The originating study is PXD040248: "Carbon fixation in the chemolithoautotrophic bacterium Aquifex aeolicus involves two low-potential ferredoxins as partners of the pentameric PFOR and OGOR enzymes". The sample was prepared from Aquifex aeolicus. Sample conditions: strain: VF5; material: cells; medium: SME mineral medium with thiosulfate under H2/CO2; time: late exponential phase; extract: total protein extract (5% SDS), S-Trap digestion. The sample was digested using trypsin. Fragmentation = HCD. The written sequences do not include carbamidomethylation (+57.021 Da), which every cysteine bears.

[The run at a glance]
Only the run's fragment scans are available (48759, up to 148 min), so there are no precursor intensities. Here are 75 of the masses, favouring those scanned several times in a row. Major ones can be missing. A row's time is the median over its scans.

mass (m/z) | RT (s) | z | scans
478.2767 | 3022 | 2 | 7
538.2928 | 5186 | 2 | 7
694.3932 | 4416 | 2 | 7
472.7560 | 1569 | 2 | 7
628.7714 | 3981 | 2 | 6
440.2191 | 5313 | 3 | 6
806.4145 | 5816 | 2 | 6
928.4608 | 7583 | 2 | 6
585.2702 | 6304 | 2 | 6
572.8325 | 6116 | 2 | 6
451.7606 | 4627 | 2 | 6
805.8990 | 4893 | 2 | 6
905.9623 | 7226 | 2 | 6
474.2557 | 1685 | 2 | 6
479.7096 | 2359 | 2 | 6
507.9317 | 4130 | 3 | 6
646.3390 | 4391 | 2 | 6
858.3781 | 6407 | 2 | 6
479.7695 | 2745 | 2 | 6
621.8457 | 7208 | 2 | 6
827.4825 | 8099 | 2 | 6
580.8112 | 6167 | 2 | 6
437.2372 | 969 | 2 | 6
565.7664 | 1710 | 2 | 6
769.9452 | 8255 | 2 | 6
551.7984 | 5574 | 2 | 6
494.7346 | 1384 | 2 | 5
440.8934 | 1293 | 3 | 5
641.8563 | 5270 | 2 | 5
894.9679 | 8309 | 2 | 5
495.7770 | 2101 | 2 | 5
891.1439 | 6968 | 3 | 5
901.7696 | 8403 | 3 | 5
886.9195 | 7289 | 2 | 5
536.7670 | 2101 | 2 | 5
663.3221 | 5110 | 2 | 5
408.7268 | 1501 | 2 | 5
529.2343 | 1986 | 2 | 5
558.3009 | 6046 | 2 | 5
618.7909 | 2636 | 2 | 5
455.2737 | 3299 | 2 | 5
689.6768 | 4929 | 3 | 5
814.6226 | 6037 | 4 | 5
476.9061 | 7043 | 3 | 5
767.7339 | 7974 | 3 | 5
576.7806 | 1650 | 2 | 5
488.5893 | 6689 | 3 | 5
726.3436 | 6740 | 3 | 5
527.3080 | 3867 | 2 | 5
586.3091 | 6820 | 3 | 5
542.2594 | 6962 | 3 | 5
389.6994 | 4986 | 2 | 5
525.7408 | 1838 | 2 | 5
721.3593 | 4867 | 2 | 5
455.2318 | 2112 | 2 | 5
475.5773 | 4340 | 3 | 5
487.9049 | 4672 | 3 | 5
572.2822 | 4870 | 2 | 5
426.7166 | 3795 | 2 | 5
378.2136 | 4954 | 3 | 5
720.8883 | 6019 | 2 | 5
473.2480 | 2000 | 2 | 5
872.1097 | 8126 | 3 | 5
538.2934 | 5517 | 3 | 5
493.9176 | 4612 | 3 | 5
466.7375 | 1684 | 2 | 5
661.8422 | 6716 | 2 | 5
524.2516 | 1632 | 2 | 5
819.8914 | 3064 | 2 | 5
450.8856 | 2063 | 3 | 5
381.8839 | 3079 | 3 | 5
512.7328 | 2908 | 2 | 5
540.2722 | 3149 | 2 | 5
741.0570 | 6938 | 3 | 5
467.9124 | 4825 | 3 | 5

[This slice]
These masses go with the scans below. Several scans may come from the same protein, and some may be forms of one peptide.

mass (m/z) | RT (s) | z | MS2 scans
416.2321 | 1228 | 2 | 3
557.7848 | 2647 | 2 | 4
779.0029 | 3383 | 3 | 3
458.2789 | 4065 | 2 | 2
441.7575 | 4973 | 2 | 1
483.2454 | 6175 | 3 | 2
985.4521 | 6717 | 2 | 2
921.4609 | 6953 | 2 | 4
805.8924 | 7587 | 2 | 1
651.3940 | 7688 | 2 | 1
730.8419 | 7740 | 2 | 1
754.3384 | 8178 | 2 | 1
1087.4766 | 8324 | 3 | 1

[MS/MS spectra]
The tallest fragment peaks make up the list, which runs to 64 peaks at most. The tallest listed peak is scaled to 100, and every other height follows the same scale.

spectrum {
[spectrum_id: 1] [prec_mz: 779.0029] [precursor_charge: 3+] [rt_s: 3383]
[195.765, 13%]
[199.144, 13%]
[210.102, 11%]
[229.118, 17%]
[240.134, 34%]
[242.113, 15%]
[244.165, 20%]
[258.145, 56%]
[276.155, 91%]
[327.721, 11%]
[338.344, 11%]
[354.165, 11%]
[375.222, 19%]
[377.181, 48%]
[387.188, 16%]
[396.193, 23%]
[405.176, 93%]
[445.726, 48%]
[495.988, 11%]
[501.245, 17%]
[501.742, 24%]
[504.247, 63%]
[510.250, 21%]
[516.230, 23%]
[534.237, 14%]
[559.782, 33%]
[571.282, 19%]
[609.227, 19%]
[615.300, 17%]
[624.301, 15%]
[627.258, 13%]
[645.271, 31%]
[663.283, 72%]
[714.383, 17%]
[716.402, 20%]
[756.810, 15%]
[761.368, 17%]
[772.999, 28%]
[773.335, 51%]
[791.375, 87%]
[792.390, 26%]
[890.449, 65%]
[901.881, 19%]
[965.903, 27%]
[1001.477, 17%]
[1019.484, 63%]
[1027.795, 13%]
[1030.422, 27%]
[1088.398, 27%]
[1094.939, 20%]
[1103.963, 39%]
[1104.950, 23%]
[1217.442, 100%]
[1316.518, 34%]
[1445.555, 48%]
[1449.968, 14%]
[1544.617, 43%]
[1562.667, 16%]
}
Peak assignments: none
Candidate: no reliable match

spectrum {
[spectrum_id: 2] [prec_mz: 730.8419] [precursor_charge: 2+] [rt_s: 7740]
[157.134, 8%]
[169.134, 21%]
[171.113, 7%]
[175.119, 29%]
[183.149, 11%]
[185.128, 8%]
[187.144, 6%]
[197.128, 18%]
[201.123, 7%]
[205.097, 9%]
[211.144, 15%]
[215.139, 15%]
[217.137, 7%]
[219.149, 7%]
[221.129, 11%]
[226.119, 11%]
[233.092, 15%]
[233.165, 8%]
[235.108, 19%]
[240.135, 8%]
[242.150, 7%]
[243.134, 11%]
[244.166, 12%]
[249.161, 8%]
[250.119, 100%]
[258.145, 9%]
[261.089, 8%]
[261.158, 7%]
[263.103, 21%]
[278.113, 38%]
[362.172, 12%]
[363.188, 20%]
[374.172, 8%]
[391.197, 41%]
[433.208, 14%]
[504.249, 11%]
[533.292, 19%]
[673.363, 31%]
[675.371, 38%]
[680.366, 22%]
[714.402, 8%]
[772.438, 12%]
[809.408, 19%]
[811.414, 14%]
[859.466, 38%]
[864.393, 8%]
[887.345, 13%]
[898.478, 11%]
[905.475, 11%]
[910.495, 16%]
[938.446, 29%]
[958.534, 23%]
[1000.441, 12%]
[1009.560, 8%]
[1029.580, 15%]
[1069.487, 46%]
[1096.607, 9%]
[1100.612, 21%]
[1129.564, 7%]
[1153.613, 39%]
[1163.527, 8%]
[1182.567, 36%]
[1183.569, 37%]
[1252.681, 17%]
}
Peak assignments: none
Candidate: no confident match
Several fragments fit a peptide of similar m/z: NYLMEEFGLSEK (2+), giving b2 = 278.113, y3 = 363.188, b3 = 391.197, y5 = 533.292, y6 = 680.366, y7 = 809.408, y8 = 938.446, y9 = 1069.487, y10 = 1182.567

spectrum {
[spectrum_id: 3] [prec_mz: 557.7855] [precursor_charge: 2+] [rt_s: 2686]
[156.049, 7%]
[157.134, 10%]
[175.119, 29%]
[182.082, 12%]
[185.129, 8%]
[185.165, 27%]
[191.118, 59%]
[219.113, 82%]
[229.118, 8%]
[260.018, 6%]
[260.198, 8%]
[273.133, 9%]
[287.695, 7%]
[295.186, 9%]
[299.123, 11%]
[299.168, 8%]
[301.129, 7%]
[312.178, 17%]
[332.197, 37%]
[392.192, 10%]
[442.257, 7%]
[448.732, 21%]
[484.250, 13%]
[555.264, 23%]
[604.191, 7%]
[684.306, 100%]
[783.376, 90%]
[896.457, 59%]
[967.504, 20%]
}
Peak assignments: y1 = 175.119, y2 = 312.178, y4 = 555.264, y5 = 684.306, y6 = 783.376, y6 2+ = 392.192, y7 = 896.457, y7 2+ = 448.732, y8 = 967.504, y8 2+ = 484.250, b2 = 219.113, b3 = 332.197, a2 = 191.118, internal AL-CO = 157.134, internal AL = 185.129, internal VE = 229.118
Candidate: FALVENEHR
Match probability: 0.99

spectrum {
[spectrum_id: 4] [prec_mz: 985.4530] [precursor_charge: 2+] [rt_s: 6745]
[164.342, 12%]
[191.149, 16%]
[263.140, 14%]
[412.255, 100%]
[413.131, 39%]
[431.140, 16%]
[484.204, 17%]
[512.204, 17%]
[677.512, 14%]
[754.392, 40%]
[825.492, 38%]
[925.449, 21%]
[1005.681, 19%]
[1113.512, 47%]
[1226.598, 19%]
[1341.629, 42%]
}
Peak assignments: y4 = 412.255, y7 = 754.392, y9 = 925.449, y11 = 1113.512, y12 = 1226.598, y13 = 1341.629, b4 = 431.140, b4-H2O = 413.131, b5-H2O = 512.204
Candidate: EGEDVVDLGMGNPNMPPAK
Match probability: 0.90

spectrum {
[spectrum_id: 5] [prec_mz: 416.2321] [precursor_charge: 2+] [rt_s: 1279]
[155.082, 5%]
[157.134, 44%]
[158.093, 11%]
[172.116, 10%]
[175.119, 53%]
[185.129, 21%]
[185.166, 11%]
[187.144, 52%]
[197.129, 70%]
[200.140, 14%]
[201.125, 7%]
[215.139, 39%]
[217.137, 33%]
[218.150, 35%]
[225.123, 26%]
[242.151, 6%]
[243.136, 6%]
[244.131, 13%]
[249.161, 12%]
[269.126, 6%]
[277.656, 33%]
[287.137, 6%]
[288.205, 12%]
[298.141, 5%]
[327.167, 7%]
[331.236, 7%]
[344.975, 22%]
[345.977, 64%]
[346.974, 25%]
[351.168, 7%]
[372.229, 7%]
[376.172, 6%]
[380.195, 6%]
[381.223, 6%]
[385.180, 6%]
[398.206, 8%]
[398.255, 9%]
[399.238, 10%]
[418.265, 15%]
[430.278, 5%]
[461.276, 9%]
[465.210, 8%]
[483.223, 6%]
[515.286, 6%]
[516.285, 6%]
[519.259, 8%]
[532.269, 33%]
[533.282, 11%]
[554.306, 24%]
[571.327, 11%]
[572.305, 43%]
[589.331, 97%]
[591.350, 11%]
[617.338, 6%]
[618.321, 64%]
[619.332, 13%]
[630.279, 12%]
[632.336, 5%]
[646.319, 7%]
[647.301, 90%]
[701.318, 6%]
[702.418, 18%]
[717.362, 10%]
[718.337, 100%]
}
Peak assignments: y2 = 218.150, y3 = 331.236, y4 = 418.265, y6 = 589.331, y7 = 702.418, b2 = 243.136, y2-H2O = 200.140, y2-NH3 = 201.125, y5-NH3 = 515.286, y6-H2O = 571.327, y6-NH3 = 572.305, b2-H2O = 225.123, b5-H2O = 483.223, a2 = 215.139
Candidate: ELGNSIAK
Match probability: 0.99

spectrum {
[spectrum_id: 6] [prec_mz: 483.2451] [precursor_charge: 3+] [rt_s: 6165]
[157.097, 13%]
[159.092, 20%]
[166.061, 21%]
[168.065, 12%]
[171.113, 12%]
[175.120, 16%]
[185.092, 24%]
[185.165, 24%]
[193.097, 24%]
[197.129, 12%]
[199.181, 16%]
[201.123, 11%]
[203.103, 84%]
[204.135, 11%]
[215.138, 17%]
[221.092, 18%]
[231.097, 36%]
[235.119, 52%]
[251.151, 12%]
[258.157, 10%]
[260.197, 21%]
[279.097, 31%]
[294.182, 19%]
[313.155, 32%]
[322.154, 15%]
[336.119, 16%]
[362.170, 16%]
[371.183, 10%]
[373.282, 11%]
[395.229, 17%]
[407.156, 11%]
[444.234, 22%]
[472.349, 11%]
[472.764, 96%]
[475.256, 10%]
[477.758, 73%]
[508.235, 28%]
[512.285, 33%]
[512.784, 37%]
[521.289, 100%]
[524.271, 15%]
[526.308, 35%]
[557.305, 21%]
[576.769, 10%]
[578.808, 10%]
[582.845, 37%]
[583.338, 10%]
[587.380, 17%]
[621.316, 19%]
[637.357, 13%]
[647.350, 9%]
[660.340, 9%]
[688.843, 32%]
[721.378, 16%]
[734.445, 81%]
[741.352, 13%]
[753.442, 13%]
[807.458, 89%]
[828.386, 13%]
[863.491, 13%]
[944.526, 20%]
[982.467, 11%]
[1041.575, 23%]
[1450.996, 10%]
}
Peak assignments: y2 = 294.182, y3 = 395.229, y4 = 524.271, y5 = 637.357, y7 = 807.458, y8 = 944.526, y8 2+ = 472.764, y9 = 1041.575, y9 2+ = 521.289, y10 2+ = 578.808, y11 2+ = 660.340, y12 2+ = 688.843, b4 = 407.156, y9-H2O 2+ = 512.285, y9-NH3 2+ = 512.784, internal GYD = 336.119, internal PHGLIE = 647.350
Candidate: AGYDPHGLIETFK
Match probability: 0.99

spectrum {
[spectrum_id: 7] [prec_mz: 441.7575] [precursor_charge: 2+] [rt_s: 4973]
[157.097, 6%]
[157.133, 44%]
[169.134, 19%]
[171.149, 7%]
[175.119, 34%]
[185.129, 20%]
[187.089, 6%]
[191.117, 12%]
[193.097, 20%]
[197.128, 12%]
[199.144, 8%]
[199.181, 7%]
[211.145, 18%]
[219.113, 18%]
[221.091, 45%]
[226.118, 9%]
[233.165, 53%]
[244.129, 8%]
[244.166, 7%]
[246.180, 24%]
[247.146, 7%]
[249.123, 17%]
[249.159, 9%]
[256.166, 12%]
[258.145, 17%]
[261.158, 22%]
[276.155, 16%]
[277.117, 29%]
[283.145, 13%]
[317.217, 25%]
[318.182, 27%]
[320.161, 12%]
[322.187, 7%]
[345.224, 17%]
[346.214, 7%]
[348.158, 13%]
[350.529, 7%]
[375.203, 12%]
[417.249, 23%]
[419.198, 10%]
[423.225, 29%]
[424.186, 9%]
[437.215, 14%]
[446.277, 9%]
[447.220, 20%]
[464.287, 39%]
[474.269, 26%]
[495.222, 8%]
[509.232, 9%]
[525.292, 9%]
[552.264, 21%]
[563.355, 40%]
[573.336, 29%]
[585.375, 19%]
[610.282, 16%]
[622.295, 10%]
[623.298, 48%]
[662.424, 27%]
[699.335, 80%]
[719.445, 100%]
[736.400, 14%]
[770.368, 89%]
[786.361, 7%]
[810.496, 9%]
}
Peak assignments: y2 = 246.180, y3 = 317.217, y4 = 464.287, y5 = 563.355, y6 = 662.424, y7 = 719.445, b2 = 221.091, b3 = 320.161, b7 = 736.400, y4-H2O = 446.277, a2 = 193.097, internal GVV = 256.166, internal VFA = 318.182, internal VVF = 346.214, internal VVFA = 417.249
Candidate: YGVVFAVK
Match probability: 0.99

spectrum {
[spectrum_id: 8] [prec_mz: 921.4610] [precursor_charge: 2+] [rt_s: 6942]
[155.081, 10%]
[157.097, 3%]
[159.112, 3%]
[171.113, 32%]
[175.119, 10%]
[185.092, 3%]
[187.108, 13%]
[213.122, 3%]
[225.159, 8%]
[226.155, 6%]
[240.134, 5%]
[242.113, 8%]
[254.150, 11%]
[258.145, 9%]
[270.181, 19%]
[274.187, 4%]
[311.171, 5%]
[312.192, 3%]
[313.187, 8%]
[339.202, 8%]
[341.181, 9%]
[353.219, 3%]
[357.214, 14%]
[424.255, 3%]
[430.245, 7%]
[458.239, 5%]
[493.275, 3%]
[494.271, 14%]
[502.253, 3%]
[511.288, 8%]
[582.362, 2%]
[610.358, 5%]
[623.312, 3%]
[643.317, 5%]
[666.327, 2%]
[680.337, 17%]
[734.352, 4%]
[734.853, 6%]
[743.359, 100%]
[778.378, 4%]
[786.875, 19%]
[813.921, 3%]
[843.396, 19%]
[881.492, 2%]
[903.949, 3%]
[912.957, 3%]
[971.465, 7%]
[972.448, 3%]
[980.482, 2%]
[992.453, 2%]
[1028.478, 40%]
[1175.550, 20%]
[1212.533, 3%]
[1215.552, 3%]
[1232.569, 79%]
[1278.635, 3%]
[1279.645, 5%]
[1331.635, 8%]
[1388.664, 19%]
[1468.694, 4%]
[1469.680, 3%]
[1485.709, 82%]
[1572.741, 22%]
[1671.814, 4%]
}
Peak assignments: y1 = 175.119, y2 = 274.187, y4 = 494.271, y5 = 623.312, y6 = 680.337, y7 = 843.396, y8 = 971.465, y9 = 1028.478, y10 = 1175.550, y11 = 1232.569, y12 = 1331.635, y12 2+ = 666.327, y13 = 1388.664, y14 = 1485.709, y14 2+ = 743.359, y15 = 1572.741, y15 2+ = 786.875, y16 = 1671.814, b2 = 171.113, b3 = 270.181, b4 = 357.214, b6 = 511.288, b7 = 610.358, y11-NH3 = 1215.552, y14-NH3 = 1468.694, y14-H2O 2+ = 734.352, y14-NH3 2+ = 734.853, b4-H2O = 339.202, b6-H2O = 493.275, a7 = 582.362, p-NH3 2+ = 912.957, internal PG = 155.081, internal GV = 157.097, internal VS-CO = 159.112, internal SP = 185.092, internal VS = 187.108, internal AVS-H2O = 240.134, internal SPG = 242.113, internal PGV = 254.150, internal AVS = 258.145, internal PGVG = 311.171, internal VSPG = 341.181, internal PGVGF = 458.239
Candidate: VAVSPGVGFGQYGEGYVR
Match probability: 0.99

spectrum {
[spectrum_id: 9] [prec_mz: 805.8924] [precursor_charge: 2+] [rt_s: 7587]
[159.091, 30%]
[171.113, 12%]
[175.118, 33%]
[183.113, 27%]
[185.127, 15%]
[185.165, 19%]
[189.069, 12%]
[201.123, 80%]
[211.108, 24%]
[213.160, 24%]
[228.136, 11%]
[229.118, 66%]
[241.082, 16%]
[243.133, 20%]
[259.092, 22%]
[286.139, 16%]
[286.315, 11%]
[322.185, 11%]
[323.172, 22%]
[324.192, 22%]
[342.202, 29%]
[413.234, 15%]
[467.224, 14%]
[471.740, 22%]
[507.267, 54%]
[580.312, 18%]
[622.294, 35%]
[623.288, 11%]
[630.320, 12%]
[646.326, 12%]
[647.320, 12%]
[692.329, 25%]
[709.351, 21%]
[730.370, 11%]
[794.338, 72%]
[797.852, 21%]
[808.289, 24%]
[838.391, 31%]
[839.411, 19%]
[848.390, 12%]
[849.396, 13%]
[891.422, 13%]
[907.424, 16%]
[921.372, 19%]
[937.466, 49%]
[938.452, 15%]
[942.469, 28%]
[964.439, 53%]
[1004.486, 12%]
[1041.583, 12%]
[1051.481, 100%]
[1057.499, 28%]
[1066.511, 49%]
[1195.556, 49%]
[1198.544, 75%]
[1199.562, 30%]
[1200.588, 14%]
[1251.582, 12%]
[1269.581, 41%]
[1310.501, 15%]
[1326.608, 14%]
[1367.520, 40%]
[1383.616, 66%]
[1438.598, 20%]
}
Peak assignments: y1 = 175.118, y2 = 322.185, y4 = 507.267, y5 = 622.294, y7 = 794.338, y8 = 907.424, y9 = 964.439, y10 = 1051.481, y11 = 1198.544, y12 = 1269.581, b2 = 229.118, b3 = 342.202, b4 = 413.234, y12-H2O = 1251.582, b2-H2O = 211.108, b3-H2O = 324.192, a2 = 201.123, internal GL = 171.113, internal IA = 185.127, internal VI-CO = 185.165, internal VI = 213.160, internal LGD = 286.139
Candidate: EVIAFSGLGDN[Deamidated]GQFR
Match probability: 0.99

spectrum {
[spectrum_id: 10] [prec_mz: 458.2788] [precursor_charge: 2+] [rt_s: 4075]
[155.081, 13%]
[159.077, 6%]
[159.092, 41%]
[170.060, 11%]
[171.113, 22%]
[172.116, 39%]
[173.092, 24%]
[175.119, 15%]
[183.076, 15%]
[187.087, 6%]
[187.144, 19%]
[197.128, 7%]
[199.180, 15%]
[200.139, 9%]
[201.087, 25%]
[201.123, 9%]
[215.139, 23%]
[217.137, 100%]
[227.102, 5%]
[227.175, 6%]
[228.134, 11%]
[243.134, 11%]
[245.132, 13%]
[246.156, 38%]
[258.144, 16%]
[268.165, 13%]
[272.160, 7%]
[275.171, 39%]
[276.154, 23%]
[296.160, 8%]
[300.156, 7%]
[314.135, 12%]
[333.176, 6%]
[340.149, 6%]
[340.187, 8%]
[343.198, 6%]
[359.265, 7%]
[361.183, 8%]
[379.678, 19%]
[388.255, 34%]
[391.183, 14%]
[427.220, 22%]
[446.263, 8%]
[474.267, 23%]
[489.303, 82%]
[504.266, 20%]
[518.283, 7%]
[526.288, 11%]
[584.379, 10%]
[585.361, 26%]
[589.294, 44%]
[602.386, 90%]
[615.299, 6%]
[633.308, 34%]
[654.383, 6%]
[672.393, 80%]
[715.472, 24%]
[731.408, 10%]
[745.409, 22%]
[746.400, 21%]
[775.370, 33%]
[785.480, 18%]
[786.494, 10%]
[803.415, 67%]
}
Peak assignments: y3 = 275.171, y4 = 388.255, y5 = 489.303, y6 = 602.386, y7 = 715.472, b2 = 201.087, y2-H2O = 200.139, y2-NH3 = 201.123, y3-NH3 = 258.144, y6-H2O = 584.379, y6-NH3 = 585.361, b2-H2O = 183.076, b3-H2O = 296.160, a2 = 173.092, internal TIG = 272.160, internal TIGA = 343.198
Candidate: EAILTIGAK
Match probability: 0.99
Likely also present: LGIEIDEK (2+), giving b2 = 171.113, y2 = 276.154, y3 = 391.183, y4 = 504.266, y5 = 633.308, y7 = 803.415

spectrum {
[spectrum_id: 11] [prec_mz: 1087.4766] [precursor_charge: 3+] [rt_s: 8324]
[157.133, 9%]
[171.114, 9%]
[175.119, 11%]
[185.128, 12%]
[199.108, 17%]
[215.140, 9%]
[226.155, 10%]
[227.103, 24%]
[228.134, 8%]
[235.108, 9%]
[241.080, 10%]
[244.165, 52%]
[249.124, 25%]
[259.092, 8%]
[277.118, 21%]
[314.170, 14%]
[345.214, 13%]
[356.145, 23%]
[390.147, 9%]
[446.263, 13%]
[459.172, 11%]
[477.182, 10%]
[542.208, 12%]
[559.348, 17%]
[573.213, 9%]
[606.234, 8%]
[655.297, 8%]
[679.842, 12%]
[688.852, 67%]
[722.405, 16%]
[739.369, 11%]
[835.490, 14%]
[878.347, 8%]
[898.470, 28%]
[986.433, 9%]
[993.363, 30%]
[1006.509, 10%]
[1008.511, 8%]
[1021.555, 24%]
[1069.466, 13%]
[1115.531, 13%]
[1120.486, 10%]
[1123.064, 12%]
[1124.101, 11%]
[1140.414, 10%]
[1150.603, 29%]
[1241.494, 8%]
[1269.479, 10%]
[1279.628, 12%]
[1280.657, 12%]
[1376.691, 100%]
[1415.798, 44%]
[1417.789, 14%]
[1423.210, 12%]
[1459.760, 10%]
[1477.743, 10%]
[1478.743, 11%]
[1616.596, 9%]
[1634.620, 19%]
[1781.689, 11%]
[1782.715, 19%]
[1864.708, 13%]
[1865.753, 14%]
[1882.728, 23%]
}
Peak assignments: y2 = 244.165, y3 = 345.214, y4 = 446.263, y5 = 559.348, y6 = 722.405, y7 = 835.490, y9 = 1021.555, y10 = 1150.603, y11 = 1279.628, y12 = 1376.691, y12 2+ = 688.852, y13 = 1477.743, y13 2+ = 739.369, b2 = 277.118, b10 = 1269.479, b13 = 1634.620, b14 = 1781.689, b15 = 1882.728, y2-H2O = 226.155, y12-H2O 2+ = 679.842, y13-H2O = 1459.760, b3-H2O = 390.147, b4-H2O = 477.182, b13-H2O = 1616.596, b15-H2O = 1864.708, a2 = 249.124, a10 = 1241.494, internal TP-CO = 171.114, internal TP = 199.108, internal LT = 215.140, internal PE = 227.103, internal SF = 235.108, internal EE-H2O = 241.080, internal EE = 259.092, internal PEE = 356.145, internal PEEGE = 542.208, internal PEEGEI = 655.297, y13 isotope = 1478.743
Candidate: EFMSFPDHYDYSDFTPEEGEIYLTTPK selected as M+2
Match probability: 0.99

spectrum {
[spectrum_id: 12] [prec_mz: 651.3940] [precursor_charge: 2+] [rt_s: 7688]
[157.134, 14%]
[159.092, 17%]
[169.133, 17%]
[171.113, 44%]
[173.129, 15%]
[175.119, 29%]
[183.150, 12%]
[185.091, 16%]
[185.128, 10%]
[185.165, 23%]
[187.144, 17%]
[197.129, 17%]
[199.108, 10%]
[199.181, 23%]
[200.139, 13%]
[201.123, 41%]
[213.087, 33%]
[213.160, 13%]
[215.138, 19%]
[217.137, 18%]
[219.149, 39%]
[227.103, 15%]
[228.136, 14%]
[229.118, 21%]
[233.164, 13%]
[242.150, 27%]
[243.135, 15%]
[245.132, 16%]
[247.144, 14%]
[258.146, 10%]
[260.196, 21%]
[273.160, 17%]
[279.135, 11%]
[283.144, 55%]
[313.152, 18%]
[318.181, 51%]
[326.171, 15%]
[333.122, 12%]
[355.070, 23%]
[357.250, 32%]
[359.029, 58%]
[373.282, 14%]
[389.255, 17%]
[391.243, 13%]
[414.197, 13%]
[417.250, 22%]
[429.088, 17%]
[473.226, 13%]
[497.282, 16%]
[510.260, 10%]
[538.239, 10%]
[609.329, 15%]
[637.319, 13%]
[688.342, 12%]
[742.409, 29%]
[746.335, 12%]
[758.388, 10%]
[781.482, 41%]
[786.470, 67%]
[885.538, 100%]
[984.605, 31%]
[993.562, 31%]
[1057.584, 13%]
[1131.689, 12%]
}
Peak assignments: y2 = 260.196, y3 = 373.282, y7 = 786.470, y8 = 885.538, y9 = 984.605, y10 = 1131.689, b2 = 171.113, b3 = 318.181, b4 = 417.250, a4 = 389.255, internal GNEI = 414.197
Candidate: VAFVVGNEILIK
Match probability: 0.99

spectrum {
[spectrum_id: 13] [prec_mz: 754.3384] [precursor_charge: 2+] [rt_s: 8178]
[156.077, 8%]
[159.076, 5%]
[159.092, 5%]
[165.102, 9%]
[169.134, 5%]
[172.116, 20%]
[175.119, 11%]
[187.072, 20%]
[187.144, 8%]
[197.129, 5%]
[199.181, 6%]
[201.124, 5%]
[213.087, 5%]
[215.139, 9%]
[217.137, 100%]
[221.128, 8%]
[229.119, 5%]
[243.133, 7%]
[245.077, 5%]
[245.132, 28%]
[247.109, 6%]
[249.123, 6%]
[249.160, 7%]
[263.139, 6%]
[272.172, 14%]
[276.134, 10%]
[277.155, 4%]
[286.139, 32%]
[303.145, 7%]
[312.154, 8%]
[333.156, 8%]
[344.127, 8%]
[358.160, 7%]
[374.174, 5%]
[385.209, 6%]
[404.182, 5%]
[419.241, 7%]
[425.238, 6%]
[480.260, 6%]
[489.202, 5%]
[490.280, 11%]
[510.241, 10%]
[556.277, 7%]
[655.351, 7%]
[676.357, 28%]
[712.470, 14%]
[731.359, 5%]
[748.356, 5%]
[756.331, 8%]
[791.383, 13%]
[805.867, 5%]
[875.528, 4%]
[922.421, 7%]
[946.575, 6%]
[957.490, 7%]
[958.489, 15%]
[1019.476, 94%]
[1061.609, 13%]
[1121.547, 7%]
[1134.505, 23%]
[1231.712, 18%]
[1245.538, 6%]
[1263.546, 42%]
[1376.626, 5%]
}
Peak assignments: y1 = 175.119, y2 = 272.172, y3 = 419.241, y4 = 490.280, y5 = 676.357, y6 = 791.383, y7 = 922.421, y8 = 1019.476, y8 2+ = 510.241, y9 = 1134.505, y10 = 1263.546, y11 = 1376.626, b2 = 245.132, b3 = 374.174, b4 = 489.202, y10-H2O = 1245.538, a2 = 217.137, internal DP = 213.087, internal IE-CO = 215.139, internal IE = 243.133, internal ED = 245.077, internal DPM = 344.127, internal IED = 358.160, imm(W) = 159.092
Candidate: MIEDPMDWAFPR
Match probability: 0.99

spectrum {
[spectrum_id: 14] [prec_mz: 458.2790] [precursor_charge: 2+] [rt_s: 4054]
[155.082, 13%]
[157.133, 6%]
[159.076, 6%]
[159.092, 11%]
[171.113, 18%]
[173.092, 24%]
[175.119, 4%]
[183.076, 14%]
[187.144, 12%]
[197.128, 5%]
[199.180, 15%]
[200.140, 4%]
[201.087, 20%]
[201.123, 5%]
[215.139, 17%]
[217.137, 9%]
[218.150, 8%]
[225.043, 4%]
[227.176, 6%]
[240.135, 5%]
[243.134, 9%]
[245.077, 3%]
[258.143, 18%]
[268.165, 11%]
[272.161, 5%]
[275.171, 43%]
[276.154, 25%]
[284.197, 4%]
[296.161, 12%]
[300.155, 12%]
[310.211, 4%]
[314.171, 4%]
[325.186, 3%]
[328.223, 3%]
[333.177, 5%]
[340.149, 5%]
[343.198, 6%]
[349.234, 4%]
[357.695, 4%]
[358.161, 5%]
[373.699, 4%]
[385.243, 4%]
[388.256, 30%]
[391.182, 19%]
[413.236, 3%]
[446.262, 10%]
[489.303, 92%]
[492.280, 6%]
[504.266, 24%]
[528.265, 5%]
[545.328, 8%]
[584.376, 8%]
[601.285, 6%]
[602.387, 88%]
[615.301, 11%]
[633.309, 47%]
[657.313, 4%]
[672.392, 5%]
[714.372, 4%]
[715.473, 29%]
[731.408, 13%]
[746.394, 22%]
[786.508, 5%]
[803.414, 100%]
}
Same precursor as scan 10 and at about the same time. Recurring here: scan 10's b2, y3, y4, y5, y6 and y7.
Peak assignments: y2 = 218.150, y3 = 275.171, y4 = 388.256, y5 = 489.303, y6 = 602.387, y7 = 715.473, y8 = 786.508, b2 = 201.087, b3 = 314.171, y2-H2O = 200.140, y2-NH3 = 201.123, y3-NH3 = 258.143, y6-H2O = 584.376, y7-H2O 2+ = 349.234, y8-NH3 2+ = 385.243, b2-H2O = 183.076, b3-H2O = 296.161, a2 = 173.092, internal LT-CO = 187.144, internal LT-H2O = 197.128, internal IL-CO = 199.180, internal LT = 215.139, internal IL = 227.176, internal TIG = 272.161, internal ILT-H2O = 310.211, internal ILT = 328.223, internal TIGA = 343.198
Candidate: EAILTIGAK
Match probability: 0.99
Likely also present: LGIEIDEK (2+), giving b2 = 171.113, y2 = 276.154, b3 = 284.197, y3 = 391.182, b4 = 413.236, y4 = 504.266, y5 = 633.309, y6 = 746.394, y7 = 803.414

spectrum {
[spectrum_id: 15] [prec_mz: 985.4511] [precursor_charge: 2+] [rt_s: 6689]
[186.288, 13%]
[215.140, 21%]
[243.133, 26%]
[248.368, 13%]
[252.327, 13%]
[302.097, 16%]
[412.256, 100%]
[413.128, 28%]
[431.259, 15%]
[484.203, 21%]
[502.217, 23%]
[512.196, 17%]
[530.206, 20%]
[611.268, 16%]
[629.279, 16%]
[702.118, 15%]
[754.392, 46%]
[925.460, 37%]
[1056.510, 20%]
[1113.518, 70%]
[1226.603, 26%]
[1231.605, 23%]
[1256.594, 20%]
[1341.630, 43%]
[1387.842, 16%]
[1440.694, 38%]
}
The same precursor as scan 4. The peaks in common include that scan's y4, y7, y9, y11, y12 and y13.
Peak assignments: y4 = 412.256, y7 = 754.392, y9 = 925.460, y11 = 1113.518, y12 = 1226.603, y13 = 1341.630, y14 = 1440.694, b5 = 530.206, b6 = 629.279, b4-H2O = 413.128, b5-H2O = 512.196, b6-H2O = 611.268, a5 = 502.217, internal GED = 302.097
Candidate: EGEDVVDLGMGNPNMPPAK
Match probability: 0.90

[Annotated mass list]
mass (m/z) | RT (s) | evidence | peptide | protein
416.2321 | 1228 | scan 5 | ELGNSIAK | Peptidase M48 domain-containing protein (O67101)
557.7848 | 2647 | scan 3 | FALVENEHR | aspC2
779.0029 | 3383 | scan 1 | unknown | -
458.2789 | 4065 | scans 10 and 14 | EAILTIGAK | aspC2
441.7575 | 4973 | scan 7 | YGVVFAVK | Peptidase M48 domain-containing protein (O67101)
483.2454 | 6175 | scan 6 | AGYDPHGLIETFK | Peptidase M48 domain-containing protein (O67101)
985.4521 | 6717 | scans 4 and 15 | EGEDVVDLGMGNPNMPPAK | aspC2
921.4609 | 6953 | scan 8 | VAVSPGVGFGQYGEGYVR | aspC2
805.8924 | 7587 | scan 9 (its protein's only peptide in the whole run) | EVIAFSGLGDN[Deamidated]GQFR | lpxK (rests on one peptide)
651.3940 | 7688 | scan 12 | VAFVVGNEILIK | aspC2
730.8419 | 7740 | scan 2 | unknown | -
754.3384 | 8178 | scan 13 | MIEDPMDWAFPR | aspC2
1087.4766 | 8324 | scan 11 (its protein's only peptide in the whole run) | EFMSFPDHYDYSDFTPEEGEIYLTTPK selected as M+2 | lpxK (rests on one peptide)

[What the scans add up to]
- Scans 3, 4, 8, 10, 12, 13, 14 and 15: 6 peptides of Aminotransferase (aspC2, O67864). These scans cover residues 1-12, 34-52, 100-108, 259-270 and 361-387 of its 414 residues.
- Scans 5, 6 and 7: 3 peptides of Peptidase M48 domain-containing protein (aq_972, O67101). These scans cover residues 68-75 and 192-212 of its 425 residues.
- Scans 9 and 11: 2 peptides of Tetraacyldisaccharide 4'-kinase (lpxK, O67572). These scans cover residues 228-242 and 254-280 of its 315 residues.